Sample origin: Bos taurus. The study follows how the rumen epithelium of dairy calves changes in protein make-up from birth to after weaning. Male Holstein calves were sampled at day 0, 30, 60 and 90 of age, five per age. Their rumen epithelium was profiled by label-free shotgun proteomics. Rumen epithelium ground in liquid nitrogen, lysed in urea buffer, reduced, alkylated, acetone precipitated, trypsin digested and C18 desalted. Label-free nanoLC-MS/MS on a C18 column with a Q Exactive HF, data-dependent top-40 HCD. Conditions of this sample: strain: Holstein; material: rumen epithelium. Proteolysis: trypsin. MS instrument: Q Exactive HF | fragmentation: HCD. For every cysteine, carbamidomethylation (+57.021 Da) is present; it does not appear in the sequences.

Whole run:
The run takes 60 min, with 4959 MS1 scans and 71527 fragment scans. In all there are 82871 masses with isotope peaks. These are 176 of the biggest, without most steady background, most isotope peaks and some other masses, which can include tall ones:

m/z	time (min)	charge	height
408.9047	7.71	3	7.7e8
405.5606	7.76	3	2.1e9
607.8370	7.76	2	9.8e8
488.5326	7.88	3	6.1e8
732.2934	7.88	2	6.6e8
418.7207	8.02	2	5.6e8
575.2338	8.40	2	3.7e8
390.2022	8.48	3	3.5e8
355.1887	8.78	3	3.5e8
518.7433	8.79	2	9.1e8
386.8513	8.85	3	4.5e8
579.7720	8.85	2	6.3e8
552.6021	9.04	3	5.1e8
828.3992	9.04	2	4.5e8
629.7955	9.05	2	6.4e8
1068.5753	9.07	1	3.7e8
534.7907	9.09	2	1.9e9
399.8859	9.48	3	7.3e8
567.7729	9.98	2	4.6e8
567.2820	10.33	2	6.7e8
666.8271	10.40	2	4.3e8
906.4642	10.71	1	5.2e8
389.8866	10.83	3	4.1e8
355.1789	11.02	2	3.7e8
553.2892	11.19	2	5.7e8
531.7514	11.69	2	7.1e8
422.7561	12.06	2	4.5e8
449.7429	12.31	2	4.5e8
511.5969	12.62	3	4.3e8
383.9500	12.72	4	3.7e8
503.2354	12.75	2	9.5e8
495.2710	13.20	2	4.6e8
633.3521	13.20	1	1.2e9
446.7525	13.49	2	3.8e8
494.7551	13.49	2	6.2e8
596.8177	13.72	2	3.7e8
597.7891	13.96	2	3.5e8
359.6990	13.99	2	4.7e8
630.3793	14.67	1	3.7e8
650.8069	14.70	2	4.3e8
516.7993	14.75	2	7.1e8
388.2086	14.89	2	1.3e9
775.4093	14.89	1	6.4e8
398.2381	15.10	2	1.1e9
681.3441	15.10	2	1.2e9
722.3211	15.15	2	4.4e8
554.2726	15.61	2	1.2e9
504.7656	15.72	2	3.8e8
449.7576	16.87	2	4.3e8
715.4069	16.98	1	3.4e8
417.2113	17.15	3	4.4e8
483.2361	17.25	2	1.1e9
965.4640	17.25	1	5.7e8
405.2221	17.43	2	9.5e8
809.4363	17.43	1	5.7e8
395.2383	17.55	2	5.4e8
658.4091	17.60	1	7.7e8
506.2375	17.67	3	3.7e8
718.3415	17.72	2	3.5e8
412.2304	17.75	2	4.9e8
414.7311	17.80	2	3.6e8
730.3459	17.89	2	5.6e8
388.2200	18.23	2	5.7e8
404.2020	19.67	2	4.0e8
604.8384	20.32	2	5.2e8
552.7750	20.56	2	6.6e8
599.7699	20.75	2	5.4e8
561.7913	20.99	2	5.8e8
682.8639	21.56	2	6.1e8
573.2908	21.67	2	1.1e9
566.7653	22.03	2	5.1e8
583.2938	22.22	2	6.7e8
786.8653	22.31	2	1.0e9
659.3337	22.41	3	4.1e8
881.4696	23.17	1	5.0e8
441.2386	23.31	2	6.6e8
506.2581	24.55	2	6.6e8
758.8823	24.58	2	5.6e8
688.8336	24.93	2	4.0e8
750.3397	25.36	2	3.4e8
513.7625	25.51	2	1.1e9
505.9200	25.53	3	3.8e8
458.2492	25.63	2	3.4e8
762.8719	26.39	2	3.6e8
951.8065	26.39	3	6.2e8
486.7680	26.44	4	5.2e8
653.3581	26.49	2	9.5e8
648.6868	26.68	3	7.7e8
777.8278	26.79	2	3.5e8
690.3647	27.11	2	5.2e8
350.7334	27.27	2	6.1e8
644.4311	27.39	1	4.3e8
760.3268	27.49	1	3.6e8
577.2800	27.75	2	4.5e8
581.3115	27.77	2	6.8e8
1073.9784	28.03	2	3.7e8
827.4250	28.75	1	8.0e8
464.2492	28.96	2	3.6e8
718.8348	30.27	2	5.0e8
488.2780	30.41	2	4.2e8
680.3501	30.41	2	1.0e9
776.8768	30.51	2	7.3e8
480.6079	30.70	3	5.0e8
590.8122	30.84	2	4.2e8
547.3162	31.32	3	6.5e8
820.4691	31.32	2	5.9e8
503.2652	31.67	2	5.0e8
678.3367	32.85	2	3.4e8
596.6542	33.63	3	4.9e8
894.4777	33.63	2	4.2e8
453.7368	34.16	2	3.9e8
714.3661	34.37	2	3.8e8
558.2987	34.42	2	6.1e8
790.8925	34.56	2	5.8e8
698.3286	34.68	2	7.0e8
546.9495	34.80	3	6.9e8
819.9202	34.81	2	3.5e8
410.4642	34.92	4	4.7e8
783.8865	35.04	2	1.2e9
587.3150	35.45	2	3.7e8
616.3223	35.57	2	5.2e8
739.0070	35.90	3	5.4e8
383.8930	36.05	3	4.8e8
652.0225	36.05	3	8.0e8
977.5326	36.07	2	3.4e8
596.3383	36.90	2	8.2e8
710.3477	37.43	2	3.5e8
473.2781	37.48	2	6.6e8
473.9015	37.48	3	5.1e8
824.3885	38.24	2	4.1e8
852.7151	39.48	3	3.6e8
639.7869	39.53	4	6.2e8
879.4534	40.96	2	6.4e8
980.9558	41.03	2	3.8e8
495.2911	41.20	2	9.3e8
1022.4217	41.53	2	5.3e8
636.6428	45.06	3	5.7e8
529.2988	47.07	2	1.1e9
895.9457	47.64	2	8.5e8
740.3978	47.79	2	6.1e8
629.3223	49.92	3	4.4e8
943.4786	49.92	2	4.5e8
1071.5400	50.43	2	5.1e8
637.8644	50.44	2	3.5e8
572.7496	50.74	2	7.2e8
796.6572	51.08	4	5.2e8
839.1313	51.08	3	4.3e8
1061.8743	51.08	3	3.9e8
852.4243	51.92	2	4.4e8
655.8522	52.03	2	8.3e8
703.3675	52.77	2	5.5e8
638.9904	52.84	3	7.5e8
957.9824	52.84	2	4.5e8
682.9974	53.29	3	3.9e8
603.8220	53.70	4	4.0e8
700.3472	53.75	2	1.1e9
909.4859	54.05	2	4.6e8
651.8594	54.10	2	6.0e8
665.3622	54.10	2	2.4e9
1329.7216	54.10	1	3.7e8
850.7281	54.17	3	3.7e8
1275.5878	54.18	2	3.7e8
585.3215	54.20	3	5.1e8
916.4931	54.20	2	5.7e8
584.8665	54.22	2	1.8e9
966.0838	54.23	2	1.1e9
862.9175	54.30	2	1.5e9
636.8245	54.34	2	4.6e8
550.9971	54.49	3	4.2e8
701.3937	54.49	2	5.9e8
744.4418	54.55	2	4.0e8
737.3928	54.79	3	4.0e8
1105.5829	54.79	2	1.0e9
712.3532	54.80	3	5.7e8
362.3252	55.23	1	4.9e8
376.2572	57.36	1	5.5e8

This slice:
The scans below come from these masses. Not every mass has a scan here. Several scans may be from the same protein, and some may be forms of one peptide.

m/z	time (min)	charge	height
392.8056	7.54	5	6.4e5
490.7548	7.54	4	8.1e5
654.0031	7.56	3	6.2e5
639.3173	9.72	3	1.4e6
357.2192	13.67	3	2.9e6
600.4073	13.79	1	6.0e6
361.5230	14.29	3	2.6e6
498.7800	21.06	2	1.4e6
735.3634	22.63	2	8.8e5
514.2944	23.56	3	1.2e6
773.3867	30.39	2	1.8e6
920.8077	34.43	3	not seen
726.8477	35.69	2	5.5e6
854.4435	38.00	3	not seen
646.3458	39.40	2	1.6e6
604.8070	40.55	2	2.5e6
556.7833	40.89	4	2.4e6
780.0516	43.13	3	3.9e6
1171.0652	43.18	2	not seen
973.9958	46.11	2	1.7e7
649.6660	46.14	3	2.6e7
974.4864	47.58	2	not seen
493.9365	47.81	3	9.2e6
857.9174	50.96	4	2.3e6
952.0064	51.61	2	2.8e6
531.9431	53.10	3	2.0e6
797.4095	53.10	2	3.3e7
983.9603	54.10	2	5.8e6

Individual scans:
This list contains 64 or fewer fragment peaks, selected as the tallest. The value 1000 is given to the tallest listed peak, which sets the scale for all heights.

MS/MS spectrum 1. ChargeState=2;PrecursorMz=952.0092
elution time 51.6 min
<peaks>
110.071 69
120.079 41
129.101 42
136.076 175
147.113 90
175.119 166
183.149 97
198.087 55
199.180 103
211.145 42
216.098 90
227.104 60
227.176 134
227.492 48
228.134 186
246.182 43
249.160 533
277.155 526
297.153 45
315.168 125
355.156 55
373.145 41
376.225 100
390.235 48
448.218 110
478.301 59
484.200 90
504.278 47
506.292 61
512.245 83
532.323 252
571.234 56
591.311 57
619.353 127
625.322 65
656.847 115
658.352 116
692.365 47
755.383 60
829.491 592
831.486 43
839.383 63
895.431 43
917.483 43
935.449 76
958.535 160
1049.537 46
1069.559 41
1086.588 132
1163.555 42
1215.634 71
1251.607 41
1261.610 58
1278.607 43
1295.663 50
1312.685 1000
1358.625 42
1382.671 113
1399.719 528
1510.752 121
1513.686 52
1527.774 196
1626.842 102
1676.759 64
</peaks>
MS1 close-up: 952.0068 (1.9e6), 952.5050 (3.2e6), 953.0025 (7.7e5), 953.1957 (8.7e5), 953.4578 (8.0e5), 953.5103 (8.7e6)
Match: YIVQSPEQEPLSPFLR
Assignment confidence: 90%
Fragment assignments: 120.079 = imm(F) | 136.076 = imm(Y) | 175.119 = y1 | 183.149 = internal PL-CO | 198.087 = internal QS-H2O | 211.145 = internal PL | 216.098 = internal QS | 227.104 = internal PE | 228.134 = internal VQ | 249.160 = a2 | 277.155 = b2 | 297.153 = internal VQS-H2O | 315.168 = internal VQS | 376.225 = b3 | 484.200 = internal PEQE | 504.278 = b4 | 532.323 = y4 | 591.311 = b5 | 619.353 = y5 | 656.847 = y11++ | 755.383 = y13-H2O++ | 829.491 = y7 | 958.535 = y8 | 1069.559 = y9-NH3 | 1086.588 = y9 | 1215.634 = y10 | 1295.663 = y11-NH3 | 1312.685 = y11 | 1399.719 = y12 | 1510.752 = y13-NH3 | 1527.774 = y13 | 1626.842 = y14

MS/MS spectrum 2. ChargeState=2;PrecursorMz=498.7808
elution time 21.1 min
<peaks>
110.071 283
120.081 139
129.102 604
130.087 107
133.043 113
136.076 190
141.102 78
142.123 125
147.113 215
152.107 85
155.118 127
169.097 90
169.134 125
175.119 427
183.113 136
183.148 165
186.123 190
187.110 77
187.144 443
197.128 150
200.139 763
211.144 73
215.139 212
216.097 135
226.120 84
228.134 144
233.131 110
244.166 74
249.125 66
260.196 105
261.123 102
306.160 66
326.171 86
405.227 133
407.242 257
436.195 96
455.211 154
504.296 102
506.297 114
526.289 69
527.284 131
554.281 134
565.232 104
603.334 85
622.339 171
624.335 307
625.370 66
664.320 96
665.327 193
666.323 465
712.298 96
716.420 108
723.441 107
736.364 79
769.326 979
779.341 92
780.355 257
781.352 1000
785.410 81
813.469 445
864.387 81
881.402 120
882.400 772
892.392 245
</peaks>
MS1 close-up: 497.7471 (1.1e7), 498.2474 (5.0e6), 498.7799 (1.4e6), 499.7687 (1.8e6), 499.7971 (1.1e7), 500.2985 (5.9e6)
Match: CLKTYAIK
Assignment confidence: 90%
Fragment assignments: 129.102 = y1-H2O | 130.087 = y1-NH3 | 133.043 = a1 | 136.076 = imm(Y) | 147.113 = y1 | 260.196 = y2 | 666.323 = b5 | 723.441 = y6

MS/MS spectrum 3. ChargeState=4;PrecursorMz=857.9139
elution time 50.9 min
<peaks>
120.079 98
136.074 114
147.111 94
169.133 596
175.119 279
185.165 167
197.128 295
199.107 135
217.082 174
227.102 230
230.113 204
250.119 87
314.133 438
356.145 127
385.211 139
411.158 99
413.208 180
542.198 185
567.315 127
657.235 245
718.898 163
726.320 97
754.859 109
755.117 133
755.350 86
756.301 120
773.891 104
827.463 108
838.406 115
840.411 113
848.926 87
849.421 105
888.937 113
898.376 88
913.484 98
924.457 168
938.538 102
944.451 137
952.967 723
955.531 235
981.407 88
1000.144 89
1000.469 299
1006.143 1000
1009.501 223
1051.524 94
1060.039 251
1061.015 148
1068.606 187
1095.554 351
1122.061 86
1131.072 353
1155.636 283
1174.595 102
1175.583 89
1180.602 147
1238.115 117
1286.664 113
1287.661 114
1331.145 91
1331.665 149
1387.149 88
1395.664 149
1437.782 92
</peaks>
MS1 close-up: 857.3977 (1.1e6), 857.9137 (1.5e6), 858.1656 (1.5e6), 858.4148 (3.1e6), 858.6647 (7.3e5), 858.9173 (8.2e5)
Match: TDPVPEEGEDVAATIGATETLSEEEREELRR
Assignment confidence: 99%
Fragment assignments: 169.133 = internal PV-CO | 175.119 = y1 | 197.128 = internal PV | 199.107 = internal PE-CO | 217.082 = b2 | 227.102 = internal PE | 230.113 = internal GAT | 314.133 = b3 | 356.145 = internal PEE | 413.208 = b4 | 657.235 = internal PEEGED | 773.891 = y12++ | 838.406 = y13++ | 888.937 = y14++ | 924.457 = y15++ | 944.451 = y16-NH3++ | 952.967 = y16++ | 1006.143 = y27+++ | 1009.501 = y17++ | 1051.524 = y18-NH3++ | 1060.039 = y18++ | 1095.554 = y19++ | 1122.061 = y20-H2O++ | 1131.072 = y20++ | 1180.602 = y21++ | 1238.115 = y22++ | 1331.145 = y24++ | 1387.149 = y25-NH3++ | 1395.664 = y25++

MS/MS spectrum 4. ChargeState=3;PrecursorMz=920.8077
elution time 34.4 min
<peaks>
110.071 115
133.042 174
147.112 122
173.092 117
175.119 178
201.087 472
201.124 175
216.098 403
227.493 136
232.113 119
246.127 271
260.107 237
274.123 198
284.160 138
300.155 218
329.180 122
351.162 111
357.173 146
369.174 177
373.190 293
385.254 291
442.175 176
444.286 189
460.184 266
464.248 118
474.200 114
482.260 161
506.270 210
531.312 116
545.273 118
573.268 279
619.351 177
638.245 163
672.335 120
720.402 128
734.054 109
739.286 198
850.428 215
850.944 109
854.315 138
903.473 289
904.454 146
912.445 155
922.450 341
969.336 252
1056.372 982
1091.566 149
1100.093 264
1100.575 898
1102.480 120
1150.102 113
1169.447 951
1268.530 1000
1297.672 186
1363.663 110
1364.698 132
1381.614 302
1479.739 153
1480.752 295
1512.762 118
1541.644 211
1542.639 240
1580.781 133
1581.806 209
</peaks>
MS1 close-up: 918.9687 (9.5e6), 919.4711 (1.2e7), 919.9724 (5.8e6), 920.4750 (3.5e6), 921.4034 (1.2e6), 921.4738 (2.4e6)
Match: ISTCVPGTLHITPN[+0.9840]TEQELHSPTVK
Assignment confidence: 35%
Competing matches: ISTCVPGTLHITPNTEQELHSPTVK with an M+1 precursor [15%]; ISTCVPGTLHITPNTEQ[+0.9840]ELHSPTVK [10%]; anything else [40%]
Fragment assignments for the leading candidate: 110.071 = imm(H) | 147.112 = y1 | 201.124 = b2 | 284.160 = b3-H2O | 444.286 = y4 | 531.312 = y5 | 1091.566 = y20-H2O++ | 1100.575 = y20++ | 1150.102 = y21++ | 1480.752 = y13 | 1581.806 = y14

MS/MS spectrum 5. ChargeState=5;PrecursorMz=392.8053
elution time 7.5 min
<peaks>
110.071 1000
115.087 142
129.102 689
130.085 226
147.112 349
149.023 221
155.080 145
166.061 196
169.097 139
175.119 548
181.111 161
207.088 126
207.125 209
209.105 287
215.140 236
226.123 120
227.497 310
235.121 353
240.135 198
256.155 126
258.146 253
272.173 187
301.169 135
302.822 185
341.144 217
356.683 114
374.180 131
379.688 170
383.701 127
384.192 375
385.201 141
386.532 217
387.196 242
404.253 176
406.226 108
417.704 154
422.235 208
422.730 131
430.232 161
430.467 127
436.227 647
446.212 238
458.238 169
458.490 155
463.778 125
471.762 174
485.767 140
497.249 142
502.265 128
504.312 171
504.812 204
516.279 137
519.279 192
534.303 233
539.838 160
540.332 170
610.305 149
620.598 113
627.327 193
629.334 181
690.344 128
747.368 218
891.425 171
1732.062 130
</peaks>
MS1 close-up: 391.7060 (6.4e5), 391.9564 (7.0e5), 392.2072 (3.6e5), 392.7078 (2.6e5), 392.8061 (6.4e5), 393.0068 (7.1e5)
Match: LETHRPHVVGSGGNDKEK
Assignment confidence: 99%
Fragment assignments: 110.071 = imm(H) | 129.102 = y1-H2O | 130.085 = y1-NH3 | 147.112 = y1 | 215.140 = a2 | 258.146 = y2-H2O | 374.180 = y7++ | 404.253 = y3 | 417.704 = y8++ | 436.227 = b7++ | 446.212 = y9++ | 485.767 = b8++ | 519.279 = y4 | 627.327 = b12-NH3++ | 690.344 = y6 | 747.368 = y7 | 891.425 = y9

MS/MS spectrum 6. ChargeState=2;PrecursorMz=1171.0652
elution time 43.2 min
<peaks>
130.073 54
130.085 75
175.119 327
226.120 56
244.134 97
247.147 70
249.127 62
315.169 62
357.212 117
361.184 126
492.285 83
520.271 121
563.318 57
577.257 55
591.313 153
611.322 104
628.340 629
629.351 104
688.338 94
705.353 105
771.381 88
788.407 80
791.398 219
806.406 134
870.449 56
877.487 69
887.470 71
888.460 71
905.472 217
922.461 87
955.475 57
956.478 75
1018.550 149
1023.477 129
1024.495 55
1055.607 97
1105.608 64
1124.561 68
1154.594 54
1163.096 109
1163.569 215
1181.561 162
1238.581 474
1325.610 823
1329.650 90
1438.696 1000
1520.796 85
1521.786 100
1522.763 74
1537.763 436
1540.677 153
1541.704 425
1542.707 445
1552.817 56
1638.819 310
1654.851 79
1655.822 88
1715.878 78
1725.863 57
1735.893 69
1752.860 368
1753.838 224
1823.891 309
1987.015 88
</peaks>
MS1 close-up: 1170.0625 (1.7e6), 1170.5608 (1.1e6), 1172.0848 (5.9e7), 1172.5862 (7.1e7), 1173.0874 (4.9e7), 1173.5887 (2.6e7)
Match: LVSEGQALPDMEIHLQ[+0.9840]TDADR with an M+2 precursor
Assignment confidence: 25%
Competing matches: MAGHTQQPSGRGNPGPAPSPSPGR [25%]; anything else [50%]
Fragment assignments for the leading candidate: 175.119 = y1 | 361.184 = y3 | 577.257 = y5 | 877.487 = b9-H2O | 1181.561 = y10-NH3 | 1541.704 = y13 | 1542.707 = y13 iso1

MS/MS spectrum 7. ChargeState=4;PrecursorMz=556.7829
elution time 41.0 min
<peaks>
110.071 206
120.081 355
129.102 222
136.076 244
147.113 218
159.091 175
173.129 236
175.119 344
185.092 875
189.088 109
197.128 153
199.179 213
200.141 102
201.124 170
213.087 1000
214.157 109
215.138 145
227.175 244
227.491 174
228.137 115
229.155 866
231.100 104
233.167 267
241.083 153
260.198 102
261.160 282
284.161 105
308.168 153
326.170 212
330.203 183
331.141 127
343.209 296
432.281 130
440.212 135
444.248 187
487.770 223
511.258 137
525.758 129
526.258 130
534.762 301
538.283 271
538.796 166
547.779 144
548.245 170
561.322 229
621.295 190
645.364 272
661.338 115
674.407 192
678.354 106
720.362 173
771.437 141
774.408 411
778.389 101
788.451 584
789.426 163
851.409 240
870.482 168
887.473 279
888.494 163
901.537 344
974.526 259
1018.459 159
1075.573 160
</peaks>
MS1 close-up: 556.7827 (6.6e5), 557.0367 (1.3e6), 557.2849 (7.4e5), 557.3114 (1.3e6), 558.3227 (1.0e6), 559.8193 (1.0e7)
Match: EELGHLQNDLTSLENDKIR
Assignment confidence: 90%
Fragment assignments: 110.071 = imm(H) | 175.119 = y1 | 200.141 = y3-NH3++ | 231.100 = a2 | 241.083 = b2-H2O | 444.248 = y7++ | 487.770 = y8++ | 538.283 = y9++ | 548.245 = b5-H2O | 645.364 = y5 | 661.338 = b6-H2O | 774.408 = y6 | 870.482 = y7-NH3 | 974.526 = y8 | 1018.459 = b9-H2O | 1075.573 = y9

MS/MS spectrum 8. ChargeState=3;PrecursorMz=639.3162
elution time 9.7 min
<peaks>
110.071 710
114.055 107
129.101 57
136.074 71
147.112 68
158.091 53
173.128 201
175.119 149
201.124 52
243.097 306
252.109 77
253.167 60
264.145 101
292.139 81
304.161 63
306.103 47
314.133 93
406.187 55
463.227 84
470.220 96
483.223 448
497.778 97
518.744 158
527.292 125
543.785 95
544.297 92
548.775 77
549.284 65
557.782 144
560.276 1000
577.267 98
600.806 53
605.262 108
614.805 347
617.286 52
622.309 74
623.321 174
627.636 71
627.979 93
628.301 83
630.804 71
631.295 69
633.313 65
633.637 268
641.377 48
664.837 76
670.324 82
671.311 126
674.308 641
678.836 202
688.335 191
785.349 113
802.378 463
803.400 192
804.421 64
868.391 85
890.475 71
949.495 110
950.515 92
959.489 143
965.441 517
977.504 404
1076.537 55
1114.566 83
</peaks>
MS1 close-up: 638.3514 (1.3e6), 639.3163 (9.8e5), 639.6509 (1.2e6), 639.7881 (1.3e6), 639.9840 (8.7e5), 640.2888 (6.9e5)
Match: LRQEIYSSHNQPSSGGR
Assignment confidence: 99%
Fragment assignments: 110.071 = imm(H) | 136.074 = imm(Y) | 158.091 = y1-NH3 | 175.119 = y1 | 252.109 = internal HN | 253.167 = b2-NH3 | 264.145 = b4++ | 463.227 = y5 | 470.220 = y9++ | 527.292 = b4 | 548.775 = b9-H2O++ | 557.782 = b9++ | 560.276 = y6 | 614.805 = b10++ | 633.313 = precursor-H2O+++ | 633.637 = precursor-NH3+++ | 670.324 = y7-H2O | 671.311 = y7-NH3 | 678.836 = b11++ | 688.335 = y7 | 785.349 = y8-NH3 | 802.378 = y8 | 890.475 = b7 | 959.489 = b8-H2O | 977.504 = b8 | 1114.566 = b9

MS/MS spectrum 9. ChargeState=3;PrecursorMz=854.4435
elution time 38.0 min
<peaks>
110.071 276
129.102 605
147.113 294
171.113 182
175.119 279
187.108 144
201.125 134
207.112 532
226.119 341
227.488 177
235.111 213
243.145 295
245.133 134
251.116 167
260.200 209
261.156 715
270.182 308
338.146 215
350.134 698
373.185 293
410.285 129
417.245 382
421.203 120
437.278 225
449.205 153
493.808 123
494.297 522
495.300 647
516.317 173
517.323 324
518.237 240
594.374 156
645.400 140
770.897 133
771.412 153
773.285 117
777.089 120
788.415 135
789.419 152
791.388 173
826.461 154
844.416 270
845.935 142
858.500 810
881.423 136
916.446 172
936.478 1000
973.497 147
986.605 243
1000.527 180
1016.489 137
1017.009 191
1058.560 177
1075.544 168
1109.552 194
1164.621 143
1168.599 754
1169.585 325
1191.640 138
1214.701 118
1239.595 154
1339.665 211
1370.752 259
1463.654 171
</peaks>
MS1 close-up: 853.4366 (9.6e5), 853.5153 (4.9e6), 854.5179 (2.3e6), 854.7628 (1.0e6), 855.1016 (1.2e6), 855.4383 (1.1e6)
Match: SFDVNKPGCEVNDLKGGVAGGSILK
Assignment confidence: 90%
Fragment assignments: 129.102 = y1-H2O | 147.113 = y1 | 207.112 = a2 | 235.111 = b2 | 243.145 = internal KGG | 260.200 = y2 | 350.134 = b3 | 449.205 = b4 | 493.808 = y11++ | 645.400 = y7 | 858.500 = y10 | 986.605 = y11 | 1214.701 = y13

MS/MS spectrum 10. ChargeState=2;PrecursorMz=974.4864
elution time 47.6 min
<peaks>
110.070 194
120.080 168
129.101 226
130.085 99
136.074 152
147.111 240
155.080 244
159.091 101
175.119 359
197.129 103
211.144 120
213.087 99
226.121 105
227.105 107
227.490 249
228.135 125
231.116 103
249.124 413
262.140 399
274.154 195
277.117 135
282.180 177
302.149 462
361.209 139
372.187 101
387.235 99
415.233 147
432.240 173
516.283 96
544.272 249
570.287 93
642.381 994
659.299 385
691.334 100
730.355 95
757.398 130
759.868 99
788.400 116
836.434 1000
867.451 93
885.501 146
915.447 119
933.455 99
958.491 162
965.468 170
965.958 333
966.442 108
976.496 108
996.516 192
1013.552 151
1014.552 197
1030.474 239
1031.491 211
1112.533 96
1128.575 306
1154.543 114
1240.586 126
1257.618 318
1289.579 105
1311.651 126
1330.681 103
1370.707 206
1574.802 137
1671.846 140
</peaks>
Match: EFPGFLEN[+0.9840]QKDPLAVDK
Assignment confidence: 85%
Competing matches: EFPGFLENQ[+0.9840]KDPLAVDK [10%]
The site of the modification is ambiguous.
Fragment assignments for the leading candidate: 120.080 = imm(F) | 129.101 = y1-H2O | 130.085 = y1-NH3 | 147.111 = y1 | 155.080 = internal PG | 211.144 = internal PL | 213.087 = internal DP | 249.124 = a2 | 262.140 = y2 | 277.117 = b2 | 282.180 = internal PLA | 302.149 = internal FPG | 361.209 = y3 | 372.187 = internal N[+0.9840]QK | 415.233 = internal PGFL | 432.240 = y4 | 544.272 = internal PGFLE | 642.381 = y6 | 659.299 = internal PGFLEN[+0.9840] | 691.334 = b6 | 757.398 = y7 | 836.434 = y15++ | 885.501 = y8 | 965.468 = precursor-H2O++ | 965.958 = precursor-NH3++ | 996.516 = y9-NH3 | 1013.552 = y9 | 1128.575 = y10 | 1240.586 = y11-NH3 | 1257.618 = y11 | 1289.579 = b11-NH3 | 1370.707 = y12 | 1574.802 = y14 | 1671.846 = y15

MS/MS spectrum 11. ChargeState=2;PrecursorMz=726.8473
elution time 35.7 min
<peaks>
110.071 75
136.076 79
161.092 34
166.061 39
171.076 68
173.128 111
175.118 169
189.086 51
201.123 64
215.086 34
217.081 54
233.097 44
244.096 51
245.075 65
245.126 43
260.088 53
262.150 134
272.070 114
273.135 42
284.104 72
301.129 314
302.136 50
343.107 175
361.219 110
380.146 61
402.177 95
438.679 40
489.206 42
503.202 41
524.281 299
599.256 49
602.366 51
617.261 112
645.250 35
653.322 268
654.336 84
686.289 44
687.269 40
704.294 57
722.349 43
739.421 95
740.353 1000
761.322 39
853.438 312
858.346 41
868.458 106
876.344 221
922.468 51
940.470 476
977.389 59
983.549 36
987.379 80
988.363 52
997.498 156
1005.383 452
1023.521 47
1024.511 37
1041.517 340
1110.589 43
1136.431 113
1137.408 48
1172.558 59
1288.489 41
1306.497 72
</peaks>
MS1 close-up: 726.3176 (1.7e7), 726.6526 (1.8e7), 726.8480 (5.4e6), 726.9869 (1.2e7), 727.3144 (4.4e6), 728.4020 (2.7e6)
Match: CQ[-17.0265]ALEEHNLSLR
Assignment confidence: 40%
Competing matches: anything else [60%]
Fragment assignments: 110.071 = imm(H) | 175.118 = y1 | 272.070 = b2 | 343.107 = b3 | 602.366 = y5 | 739.421 = y6 | 868.458 = y7 | 997.498 = y8 | 1110.589 = y9

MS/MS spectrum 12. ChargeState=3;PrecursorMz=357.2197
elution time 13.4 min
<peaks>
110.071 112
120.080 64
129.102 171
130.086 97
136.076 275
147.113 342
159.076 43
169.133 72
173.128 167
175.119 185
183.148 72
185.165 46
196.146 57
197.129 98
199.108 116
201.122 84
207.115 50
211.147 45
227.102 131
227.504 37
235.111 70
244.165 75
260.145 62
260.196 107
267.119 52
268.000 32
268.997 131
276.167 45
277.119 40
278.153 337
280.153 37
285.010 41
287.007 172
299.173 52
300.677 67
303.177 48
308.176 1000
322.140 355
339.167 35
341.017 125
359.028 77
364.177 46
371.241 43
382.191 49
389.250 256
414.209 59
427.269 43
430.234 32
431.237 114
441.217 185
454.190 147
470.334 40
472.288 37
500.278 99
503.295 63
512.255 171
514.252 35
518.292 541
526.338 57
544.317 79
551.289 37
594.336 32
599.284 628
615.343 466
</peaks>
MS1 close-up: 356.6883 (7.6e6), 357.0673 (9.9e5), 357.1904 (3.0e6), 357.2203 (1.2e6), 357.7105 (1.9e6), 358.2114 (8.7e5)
Match: KLQGVLQQR
Assignment confidence: 90%
Fragment assignments: 175.119 = y1 | 303.177 = y2 | 414.209 = y3-NH3 | 427.269 = b4 | 431.237 = y3 | 526.338 = b5 | 544.317 = y4

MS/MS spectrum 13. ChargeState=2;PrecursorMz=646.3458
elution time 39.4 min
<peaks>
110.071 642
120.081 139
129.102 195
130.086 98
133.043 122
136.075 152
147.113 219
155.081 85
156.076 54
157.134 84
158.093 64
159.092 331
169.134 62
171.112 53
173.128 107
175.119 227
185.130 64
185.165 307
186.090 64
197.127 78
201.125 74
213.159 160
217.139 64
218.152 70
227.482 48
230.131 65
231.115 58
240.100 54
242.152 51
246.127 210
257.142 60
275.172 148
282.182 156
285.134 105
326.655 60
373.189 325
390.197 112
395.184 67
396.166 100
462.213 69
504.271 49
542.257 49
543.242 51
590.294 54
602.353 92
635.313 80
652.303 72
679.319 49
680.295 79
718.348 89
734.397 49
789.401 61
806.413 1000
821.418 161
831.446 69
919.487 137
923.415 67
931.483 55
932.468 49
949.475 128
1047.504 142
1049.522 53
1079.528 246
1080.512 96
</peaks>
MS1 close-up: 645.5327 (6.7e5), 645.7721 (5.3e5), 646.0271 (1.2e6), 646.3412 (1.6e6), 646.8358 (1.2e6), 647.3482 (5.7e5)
Match: LVCIPTSFQAR
Assignment confidence: 90%
Fragment assignments: 120.081 = imm(F) | 133.043 = imm(C(cam)) | 158.093 = y1-NH3 | 175.119 = y1 | 185.165 = a2 | 213.159 = b2 | 373.189 = b3 | 806.413 = y7 | 1079.528 = y9

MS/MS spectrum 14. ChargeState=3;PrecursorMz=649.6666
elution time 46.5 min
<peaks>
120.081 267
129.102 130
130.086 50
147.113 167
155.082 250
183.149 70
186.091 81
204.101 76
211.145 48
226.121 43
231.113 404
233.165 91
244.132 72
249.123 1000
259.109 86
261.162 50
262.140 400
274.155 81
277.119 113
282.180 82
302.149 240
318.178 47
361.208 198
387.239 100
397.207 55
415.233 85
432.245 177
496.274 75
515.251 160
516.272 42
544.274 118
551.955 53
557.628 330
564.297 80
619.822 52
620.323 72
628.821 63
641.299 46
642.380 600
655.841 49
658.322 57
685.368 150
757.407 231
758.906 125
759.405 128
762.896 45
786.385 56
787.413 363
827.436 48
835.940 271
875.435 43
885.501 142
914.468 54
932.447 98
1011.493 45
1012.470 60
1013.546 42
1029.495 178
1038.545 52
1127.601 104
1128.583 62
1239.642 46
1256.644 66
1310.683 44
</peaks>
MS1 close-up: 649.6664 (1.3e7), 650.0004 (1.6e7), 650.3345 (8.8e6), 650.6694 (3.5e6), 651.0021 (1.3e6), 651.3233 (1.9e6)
Relative to scan 10, the neutral mass is about 0.98 Da lighter. The peaks in common include that scan's b2, y1, y2, y3, y4, y6, y7 and y8. Moved by the same mass, divided by the ion's charge: that scan's y10 to 1127.601, y11 to 1256.644, y15++ to 835.940.
Match: EFPGFLENQKDPLAVDK
Assignment confidence: 99%
Fragment assignments: 120.081 = imm(F) | 129.102 = y1-H2O | 130.086 = y1-NH3 | 147.113 = y1 | 155.082 = internal PG | 183.149 = internal PL-CO | 211.145 = internal PL | 233.165 = internal FL-CO | 244.132 = y2-H2O | 249.123 = a2 | 259.109 = b2-H2O | 261.162 = internal FL | 262.140 = y2 | 277.119 = b2 | 282.180 = internal PLA | 302.149 = internal FPG | 318.178 = internal GFL | 361.208 = y3 | 397.207 = internal DPLA | 415.233 = internal PGFL | 432.245 = y4 | 496.274 = internal PLAVD | 544.274 = internal PGFLE | 557.628 = y15+++ | 619.822 = y11-H2O++ | 620.323 = y11-H2O++ iso1 | 628.821 = y11++ | 642.380 = y6 | 658.322 = internal PGFLEN | 685.368 = y12++ | 757.407 = y7 | 758.906 = y13++ | 759.405 = y13++ iso1 | 787.413 = y14++ | 835.940 = y15++ | 885.501 = y8 | 1127.601 = y10 | 1256.644 = y11

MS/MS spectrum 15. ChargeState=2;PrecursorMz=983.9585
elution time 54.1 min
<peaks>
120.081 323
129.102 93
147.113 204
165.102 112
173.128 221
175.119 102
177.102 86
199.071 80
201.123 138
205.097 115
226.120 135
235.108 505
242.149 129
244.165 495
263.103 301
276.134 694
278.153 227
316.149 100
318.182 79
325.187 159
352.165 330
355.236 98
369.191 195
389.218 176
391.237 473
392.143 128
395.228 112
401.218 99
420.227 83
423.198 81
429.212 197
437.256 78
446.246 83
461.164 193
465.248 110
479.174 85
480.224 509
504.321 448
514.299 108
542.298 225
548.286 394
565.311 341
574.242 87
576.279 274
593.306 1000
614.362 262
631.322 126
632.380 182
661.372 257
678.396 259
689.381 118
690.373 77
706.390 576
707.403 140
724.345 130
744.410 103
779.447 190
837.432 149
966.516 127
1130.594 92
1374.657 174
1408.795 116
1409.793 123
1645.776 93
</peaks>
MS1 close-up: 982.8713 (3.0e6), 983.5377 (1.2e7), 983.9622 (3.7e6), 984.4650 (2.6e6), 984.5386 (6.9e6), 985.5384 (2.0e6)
Match: DFESIDESEDIESLIPK with an M+1 precursor
Assignment confidence: 90%
Fragment assignments: 120.081 = imm(F) | 129.102 = y1-H2O | 147.113 = y1 | 235.108 = a2 | 244.165 = y2 | 263.103 = b2 | 392.143 = b3 | 461.164 = b4-H2O | 479.174 = b4 | 1130.594 = y10 | 1374.657 = y12

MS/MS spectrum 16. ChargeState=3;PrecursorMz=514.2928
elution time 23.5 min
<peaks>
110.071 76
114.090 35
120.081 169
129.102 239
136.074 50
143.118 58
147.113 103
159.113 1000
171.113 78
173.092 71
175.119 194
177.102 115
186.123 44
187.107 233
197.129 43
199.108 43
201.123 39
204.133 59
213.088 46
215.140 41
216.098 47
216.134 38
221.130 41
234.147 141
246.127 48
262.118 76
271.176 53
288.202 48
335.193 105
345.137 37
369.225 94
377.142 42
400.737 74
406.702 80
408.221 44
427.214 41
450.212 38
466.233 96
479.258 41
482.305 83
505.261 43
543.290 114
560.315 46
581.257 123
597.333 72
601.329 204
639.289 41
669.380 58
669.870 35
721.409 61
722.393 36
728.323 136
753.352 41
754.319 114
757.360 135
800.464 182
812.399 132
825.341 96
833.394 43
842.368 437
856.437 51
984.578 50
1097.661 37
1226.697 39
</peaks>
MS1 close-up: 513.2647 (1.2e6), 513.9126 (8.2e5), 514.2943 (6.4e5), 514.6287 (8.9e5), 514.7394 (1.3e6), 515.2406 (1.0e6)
Match: VSQEIEVRPGIVSK
Assignment confidence: 99%
Fragment assignments: 129.102 = y1-H2O | 147.113 = y1 | 159.113 = a2 | 187.107 = b2 | 215.140 = y4-NH3++ | 216.134 = y2-H2O | 234.147 = y2 | 345.137 = internal SQE | 669.380 = y12-NH3++ | 721.409 = y13++ | 984.578 = y9 | 1097.661 = y10 | 1226.697 = y11
Likely interfering peptide: SVNFDMTSK [z=2] - 335.193 = y3 | 466.233 = y4 | 581.257 = y5 | 728.323 = y6 | 842.368 = y7

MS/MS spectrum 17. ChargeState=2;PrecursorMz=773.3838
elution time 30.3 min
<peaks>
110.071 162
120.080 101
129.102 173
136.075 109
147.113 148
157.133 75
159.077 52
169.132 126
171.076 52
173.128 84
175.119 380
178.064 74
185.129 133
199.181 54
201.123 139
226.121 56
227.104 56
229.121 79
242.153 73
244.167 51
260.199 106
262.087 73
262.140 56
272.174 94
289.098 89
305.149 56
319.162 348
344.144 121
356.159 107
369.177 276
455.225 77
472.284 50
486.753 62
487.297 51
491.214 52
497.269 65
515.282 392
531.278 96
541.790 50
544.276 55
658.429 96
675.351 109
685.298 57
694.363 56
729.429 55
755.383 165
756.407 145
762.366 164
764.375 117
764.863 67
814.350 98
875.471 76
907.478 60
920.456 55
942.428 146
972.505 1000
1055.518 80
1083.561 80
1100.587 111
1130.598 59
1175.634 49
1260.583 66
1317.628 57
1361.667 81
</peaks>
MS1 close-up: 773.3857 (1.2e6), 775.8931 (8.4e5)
Match: IATCQPLSGALDSGR
Assignment confidence: 99%
Fragment assignments: 157.133 = a2 | 175.119 = y1 | 185.129 = b2 | 242.153 = internal GAL | 486.753 = y10++ | 541.790 = y11-H2O++ | 675.351 = y7 | 762.366 = y8 | 764.375 = precursor-H2O++ | 764.863 = precursor-NH3++ | 875.471 = y9 | 972.505 = y10 | 1083.561 = y11-NH3 | 1100.587 = y11 | 1260.583 = y12 | 1361.667 = y13

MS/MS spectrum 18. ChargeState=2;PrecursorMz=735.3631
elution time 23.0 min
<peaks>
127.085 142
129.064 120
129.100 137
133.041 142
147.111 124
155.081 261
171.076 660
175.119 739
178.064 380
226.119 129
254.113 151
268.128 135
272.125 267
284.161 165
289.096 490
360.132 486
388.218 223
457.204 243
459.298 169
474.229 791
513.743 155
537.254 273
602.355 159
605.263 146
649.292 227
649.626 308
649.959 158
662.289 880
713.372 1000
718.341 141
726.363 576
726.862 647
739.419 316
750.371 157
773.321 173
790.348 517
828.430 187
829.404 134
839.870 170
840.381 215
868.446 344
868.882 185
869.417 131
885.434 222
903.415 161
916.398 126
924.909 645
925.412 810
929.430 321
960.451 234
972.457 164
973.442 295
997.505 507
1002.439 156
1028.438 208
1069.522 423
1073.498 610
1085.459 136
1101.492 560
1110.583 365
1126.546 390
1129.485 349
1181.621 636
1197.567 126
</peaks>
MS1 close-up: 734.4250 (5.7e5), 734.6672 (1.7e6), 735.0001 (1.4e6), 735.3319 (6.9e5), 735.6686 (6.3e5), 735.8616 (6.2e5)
Match: CQALEEHNLSLR
Assignment confidence: 99%
Fragment assignments: 133.041 = a1 | 175.119 = y1 | 289.096 = b2 | 360.132 = b3 | 602.355 = y5 | 726.363 = precursor-H2O++ | 726.862 = precursor-H2O++ iso1 | 739.419 = y6 | 868.446 = y7 | 997.505 = y8 | 1110.583 = y9 | 1181.621 = y10

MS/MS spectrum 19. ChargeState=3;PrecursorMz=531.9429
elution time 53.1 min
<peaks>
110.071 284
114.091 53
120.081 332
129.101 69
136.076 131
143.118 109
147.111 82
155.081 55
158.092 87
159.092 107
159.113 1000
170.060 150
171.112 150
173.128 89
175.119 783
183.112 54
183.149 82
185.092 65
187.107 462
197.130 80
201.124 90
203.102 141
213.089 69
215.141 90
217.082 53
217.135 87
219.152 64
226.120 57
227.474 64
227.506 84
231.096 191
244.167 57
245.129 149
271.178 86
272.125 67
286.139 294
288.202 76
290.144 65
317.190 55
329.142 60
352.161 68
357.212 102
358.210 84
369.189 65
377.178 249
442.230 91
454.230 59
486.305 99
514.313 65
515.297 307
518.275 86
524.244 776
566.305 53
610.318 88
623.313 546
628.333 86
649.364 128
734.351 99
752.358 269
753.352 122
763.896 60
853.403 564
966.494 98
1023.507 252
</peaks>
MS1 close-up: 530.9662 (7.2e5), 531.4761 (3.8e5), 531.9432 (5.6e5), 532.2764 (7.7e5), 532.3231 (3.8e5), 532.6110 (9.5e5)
Match: SVLGDVGITEVFSDR
Assignment confidence: 99%
Fragment assignments: 120.081 = imm(F) | 143.118 = internal LG-CO | 158.092 = y1-NH3 | 159.113 = a2 | 171.112 = internal LG | 175.119 = y1 | 187.107 = b2 | 197.130 = internal IT-H2O | 203.102 = internal TE-CO | 215.141 = internal IT | 231.096 = internal TE | 272.125 = internal GDV | 286.139 = internal LGD | 290.144 = y2 | 329.142 = internal GDVG | 357.212 = b4 | 377.178 = y3 | 454.230 = b5-H2O | 524.244 = y4 | 610.318 = b7-H2O | 623.313 = y5 | 628.333 = b7 | 734.351 = y6-H2O | 752.358 = y6 | 853.403 = y7 | 966.494 = y8 | 1023.507 = y9

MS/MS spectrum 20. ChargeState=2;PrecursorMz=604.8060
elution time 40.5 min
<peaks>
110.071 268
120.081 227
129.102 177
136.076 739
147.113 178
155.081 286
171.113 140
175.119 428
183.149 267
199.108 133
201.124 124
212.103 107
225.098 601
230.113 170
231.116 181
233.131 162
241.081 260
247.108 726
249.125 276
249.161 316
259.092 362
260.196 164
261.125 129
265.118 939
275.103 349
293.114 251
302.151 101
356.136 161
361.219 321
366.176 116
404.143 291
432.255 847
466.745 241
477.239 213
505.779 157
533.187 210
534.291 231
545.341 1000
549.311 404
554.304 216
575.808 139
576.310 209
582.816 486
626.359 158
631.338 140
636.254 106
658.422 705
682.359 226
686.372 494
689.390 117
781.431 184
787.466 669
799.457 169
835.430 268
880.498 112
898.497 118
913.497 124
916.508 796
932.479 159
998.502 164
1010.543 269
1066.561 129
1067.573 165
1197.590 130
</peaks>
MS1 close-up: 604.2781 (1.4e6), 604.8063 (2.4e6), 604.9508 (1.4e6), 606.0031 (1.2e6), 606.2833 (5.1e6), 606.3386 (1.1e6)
Match: EYEELLASVR
Assignment confidence: 90%
Fragment assignments: 136.076 = imm(Y) | 175.119 = y1 | 241.081 = internal EE-H2O | 259.092 = internal EE | 265.118 = a2 | 275.103 = b2-H2O | 293.114 = b2 | 361.219 = y3 | 404.143 = b3-H2O | 432.255 = y4 | 533.187 = b4-H2O | 545.341 = y5 | 658.422 = y6 | 787.466 = y7 | 898.497 = y8-H2O | 916.508 = y8
Likely interfering peptide: SHMPYMDAVVHEIQR [z=3] - 225.098 = b2 | 356.136 = b3 | 682.359 = y5 | 781.431 = y6 | 880.498 = y7 | 1066.561 = y9

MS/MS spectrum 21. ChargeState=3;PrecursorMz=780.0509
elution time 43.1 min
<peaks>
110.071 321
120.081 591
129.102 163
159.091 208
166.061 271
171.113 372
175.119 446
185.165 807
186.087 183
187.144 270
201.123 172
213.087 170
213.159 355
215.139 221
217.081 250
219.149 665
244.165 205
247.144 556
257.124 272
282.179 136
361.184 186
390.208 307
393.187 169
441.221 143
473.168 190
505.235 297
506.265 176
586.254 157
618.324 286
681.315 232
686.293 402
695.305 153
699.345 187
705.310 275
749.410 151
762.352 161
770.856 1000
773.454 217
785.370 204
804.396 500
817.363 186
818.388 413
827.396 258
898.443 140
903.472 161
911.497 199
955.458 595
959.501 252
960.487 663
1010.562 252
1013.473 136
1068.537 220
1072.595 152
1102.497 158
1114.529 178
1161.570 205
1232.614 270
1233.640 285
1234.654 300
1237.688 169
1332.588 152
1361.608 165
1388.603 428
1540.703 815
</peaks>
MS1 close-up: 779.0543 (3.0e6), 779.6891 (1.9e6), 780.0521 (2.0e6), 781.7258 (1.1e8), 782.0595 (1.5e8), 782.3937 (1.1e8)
Match: LVSEGQALPDMEIHLQTDADR
Assignment confidence: 90%
Fragment assignments: 110.071 = imm(H) | 175.119 = y1 | 185.165 = a2 | 213.159 = b2 | 257.124 = internal GQA | 282.179 = b3-H2O | 361.184 = y3 | 473.168 = internal PDME | 586.254 = internal PDMEI | 705.310 = y6 | 770.856 = y13++ | 827.396 = y14++ | 955.458 = y8 | 1068.537 = y9 | 1540.703 = y13

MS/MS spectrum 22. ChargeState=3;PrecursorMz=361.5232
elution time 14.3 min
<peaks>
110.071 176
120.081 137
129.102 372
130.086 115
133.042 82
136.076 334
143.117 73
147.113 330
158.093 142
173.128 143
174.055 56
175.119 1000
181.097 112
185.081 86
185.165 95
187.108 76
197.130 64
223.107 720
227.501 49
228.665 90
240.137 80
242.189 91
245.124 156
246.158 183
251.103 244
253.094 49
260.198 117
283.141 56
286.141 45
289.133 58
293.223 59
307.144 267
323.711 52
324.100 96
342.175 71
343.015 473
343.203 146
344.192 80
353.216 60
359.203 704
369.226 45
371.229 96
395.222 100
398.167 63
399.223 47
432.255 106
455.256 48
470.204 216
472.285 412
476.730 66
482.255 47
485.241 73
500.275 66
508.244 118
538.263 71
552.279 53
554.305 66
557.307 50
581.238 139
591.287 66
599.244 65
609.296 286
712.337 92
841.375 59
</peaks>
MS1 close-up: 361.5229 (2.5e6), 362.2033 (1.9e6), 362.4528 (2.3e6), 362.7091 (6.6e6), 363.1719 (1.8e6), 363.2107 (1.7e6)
Match: LKELEYCK
Assignment confidence: 99%
Fragment assignments: 129.102 = y1-H2O | 130.086 = y1-NH3 | 133.042 = imm(C(cam)) | 136.076 = imm(Y) | 147.113 = y1 | 242.189 = b2 | 289.133 = y2-H2O | 307.144 = y2 | 353.216 = b3-H2O | 371.229 = b3 | 470.204 = y3 | 476.730 = y7-NH3++ | 485.241 = y7++ | 500.275 = internal KELE | 581.238 = y4-H2O | 599.244 = y4 | 712.337 = y5 | 841.375 = y6

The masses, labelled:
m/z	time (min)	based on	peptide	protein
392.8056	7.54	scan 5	LETHRPHVVGSGGNDKEK	MARK2
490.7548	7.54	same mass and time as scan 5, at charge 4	LETHRPHVVGSGGNDKEK	MARK2
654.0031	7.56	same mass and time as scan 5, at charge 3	LETHRPHVVGSGGNDKEK	MARK2
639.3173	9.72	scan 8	LRQEIYSSHNQPSSGGR	POF1B
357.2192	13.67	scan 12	KLQGVLQQR	TRAP1
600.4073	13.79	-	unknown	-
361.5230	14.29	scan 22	LKELEYCK	POF1B
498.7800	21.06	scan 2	CLKTYAIK	EML5
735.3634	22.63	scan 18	CQALEEHNLSLR	POF1B
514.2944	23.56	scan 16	VSQEIEVRPGIVSK	a variant or close relative of EIF2S3
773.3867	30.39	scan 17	IATCQPLSGALDSGR	PROM2
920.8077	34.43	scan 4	ISTCVPGTLHITPN[+0.9840]TEQELHSPTVK (only a guess)	POF1B, if the peptide is right
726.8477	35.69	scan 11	CQ[-17.0265]ALEEHNLSLR (only a guess)	POF1B, if the peptide is right
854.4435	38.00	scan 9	SFDVNKPGCEVNDLKGGVAGGSILK	a variant or close relative of EIF2S3
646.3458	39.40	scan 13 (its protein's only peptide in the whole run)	LVCIPTSFQAR	RPIA (rests on one peptide)
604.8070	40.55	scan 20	EYEELLASVR	POF1B
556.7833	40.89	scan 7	EELGHLQNDLTSLENDKIR	POF1B
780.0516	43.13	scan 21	LVSEGQALPDMEIHLQTDADR	TRAP1
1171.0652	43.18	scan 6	LVSEGQALPDMEIHLQ[+0.9840]TDADR with an M+2 precursor (only a guess)	TRAP1, if the peptide is right
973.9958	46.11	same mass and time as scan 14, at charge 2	EFPGFLENQKDPLAVDK	S100A10
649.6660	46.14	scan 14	EFPGFLENQKDPLAVDK	S100A10
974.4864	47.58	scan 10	EFPGFLEN[+0.9840]QKDPLAVDK (site uncertain)	S100A10
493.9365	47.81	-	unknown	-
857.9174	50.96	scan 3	TDPVPEEGEDVAATIGATETLSEEEREELRR	TPD52
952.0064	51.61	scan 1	YIVQSPEQEPLSPFLR	POF1B
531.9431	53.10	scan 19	SVLGDVGITEVFSDR	SERPINA1
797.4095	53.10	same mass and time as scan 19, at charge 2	SVLGDVGITEVFSDR	SERPINA1
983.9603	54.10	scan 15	DFESIDESEDIESLIPK with an M+1 precursor	POF1B

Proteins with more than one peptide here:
- Scans 1, 7, 8, 15, 18, 20 and 22: 7 peptides of POF1B actin binding protein (POF1B, G3X748). These scans cover residues 140-155, 289-305, 341-359, 373-382, 399-410, 420-427 and 528-544 of its 590 residues. Scans 4 and 11 may belong here too.
- Scans 9 and 16: 2 peptides of Eukaryotic translation initiation factor 2 subunit 3 (EIF2S3, Q2KHU8) or of its close relatives.
- Scans 12 and 21: 2 peptides of Heat shock protein 75 kDa, mitochondrial (TRAP1, Q2TBI4). These scans cover residues 130-150 and 412-420 of its 703 residues. Scan 6 may belong here too.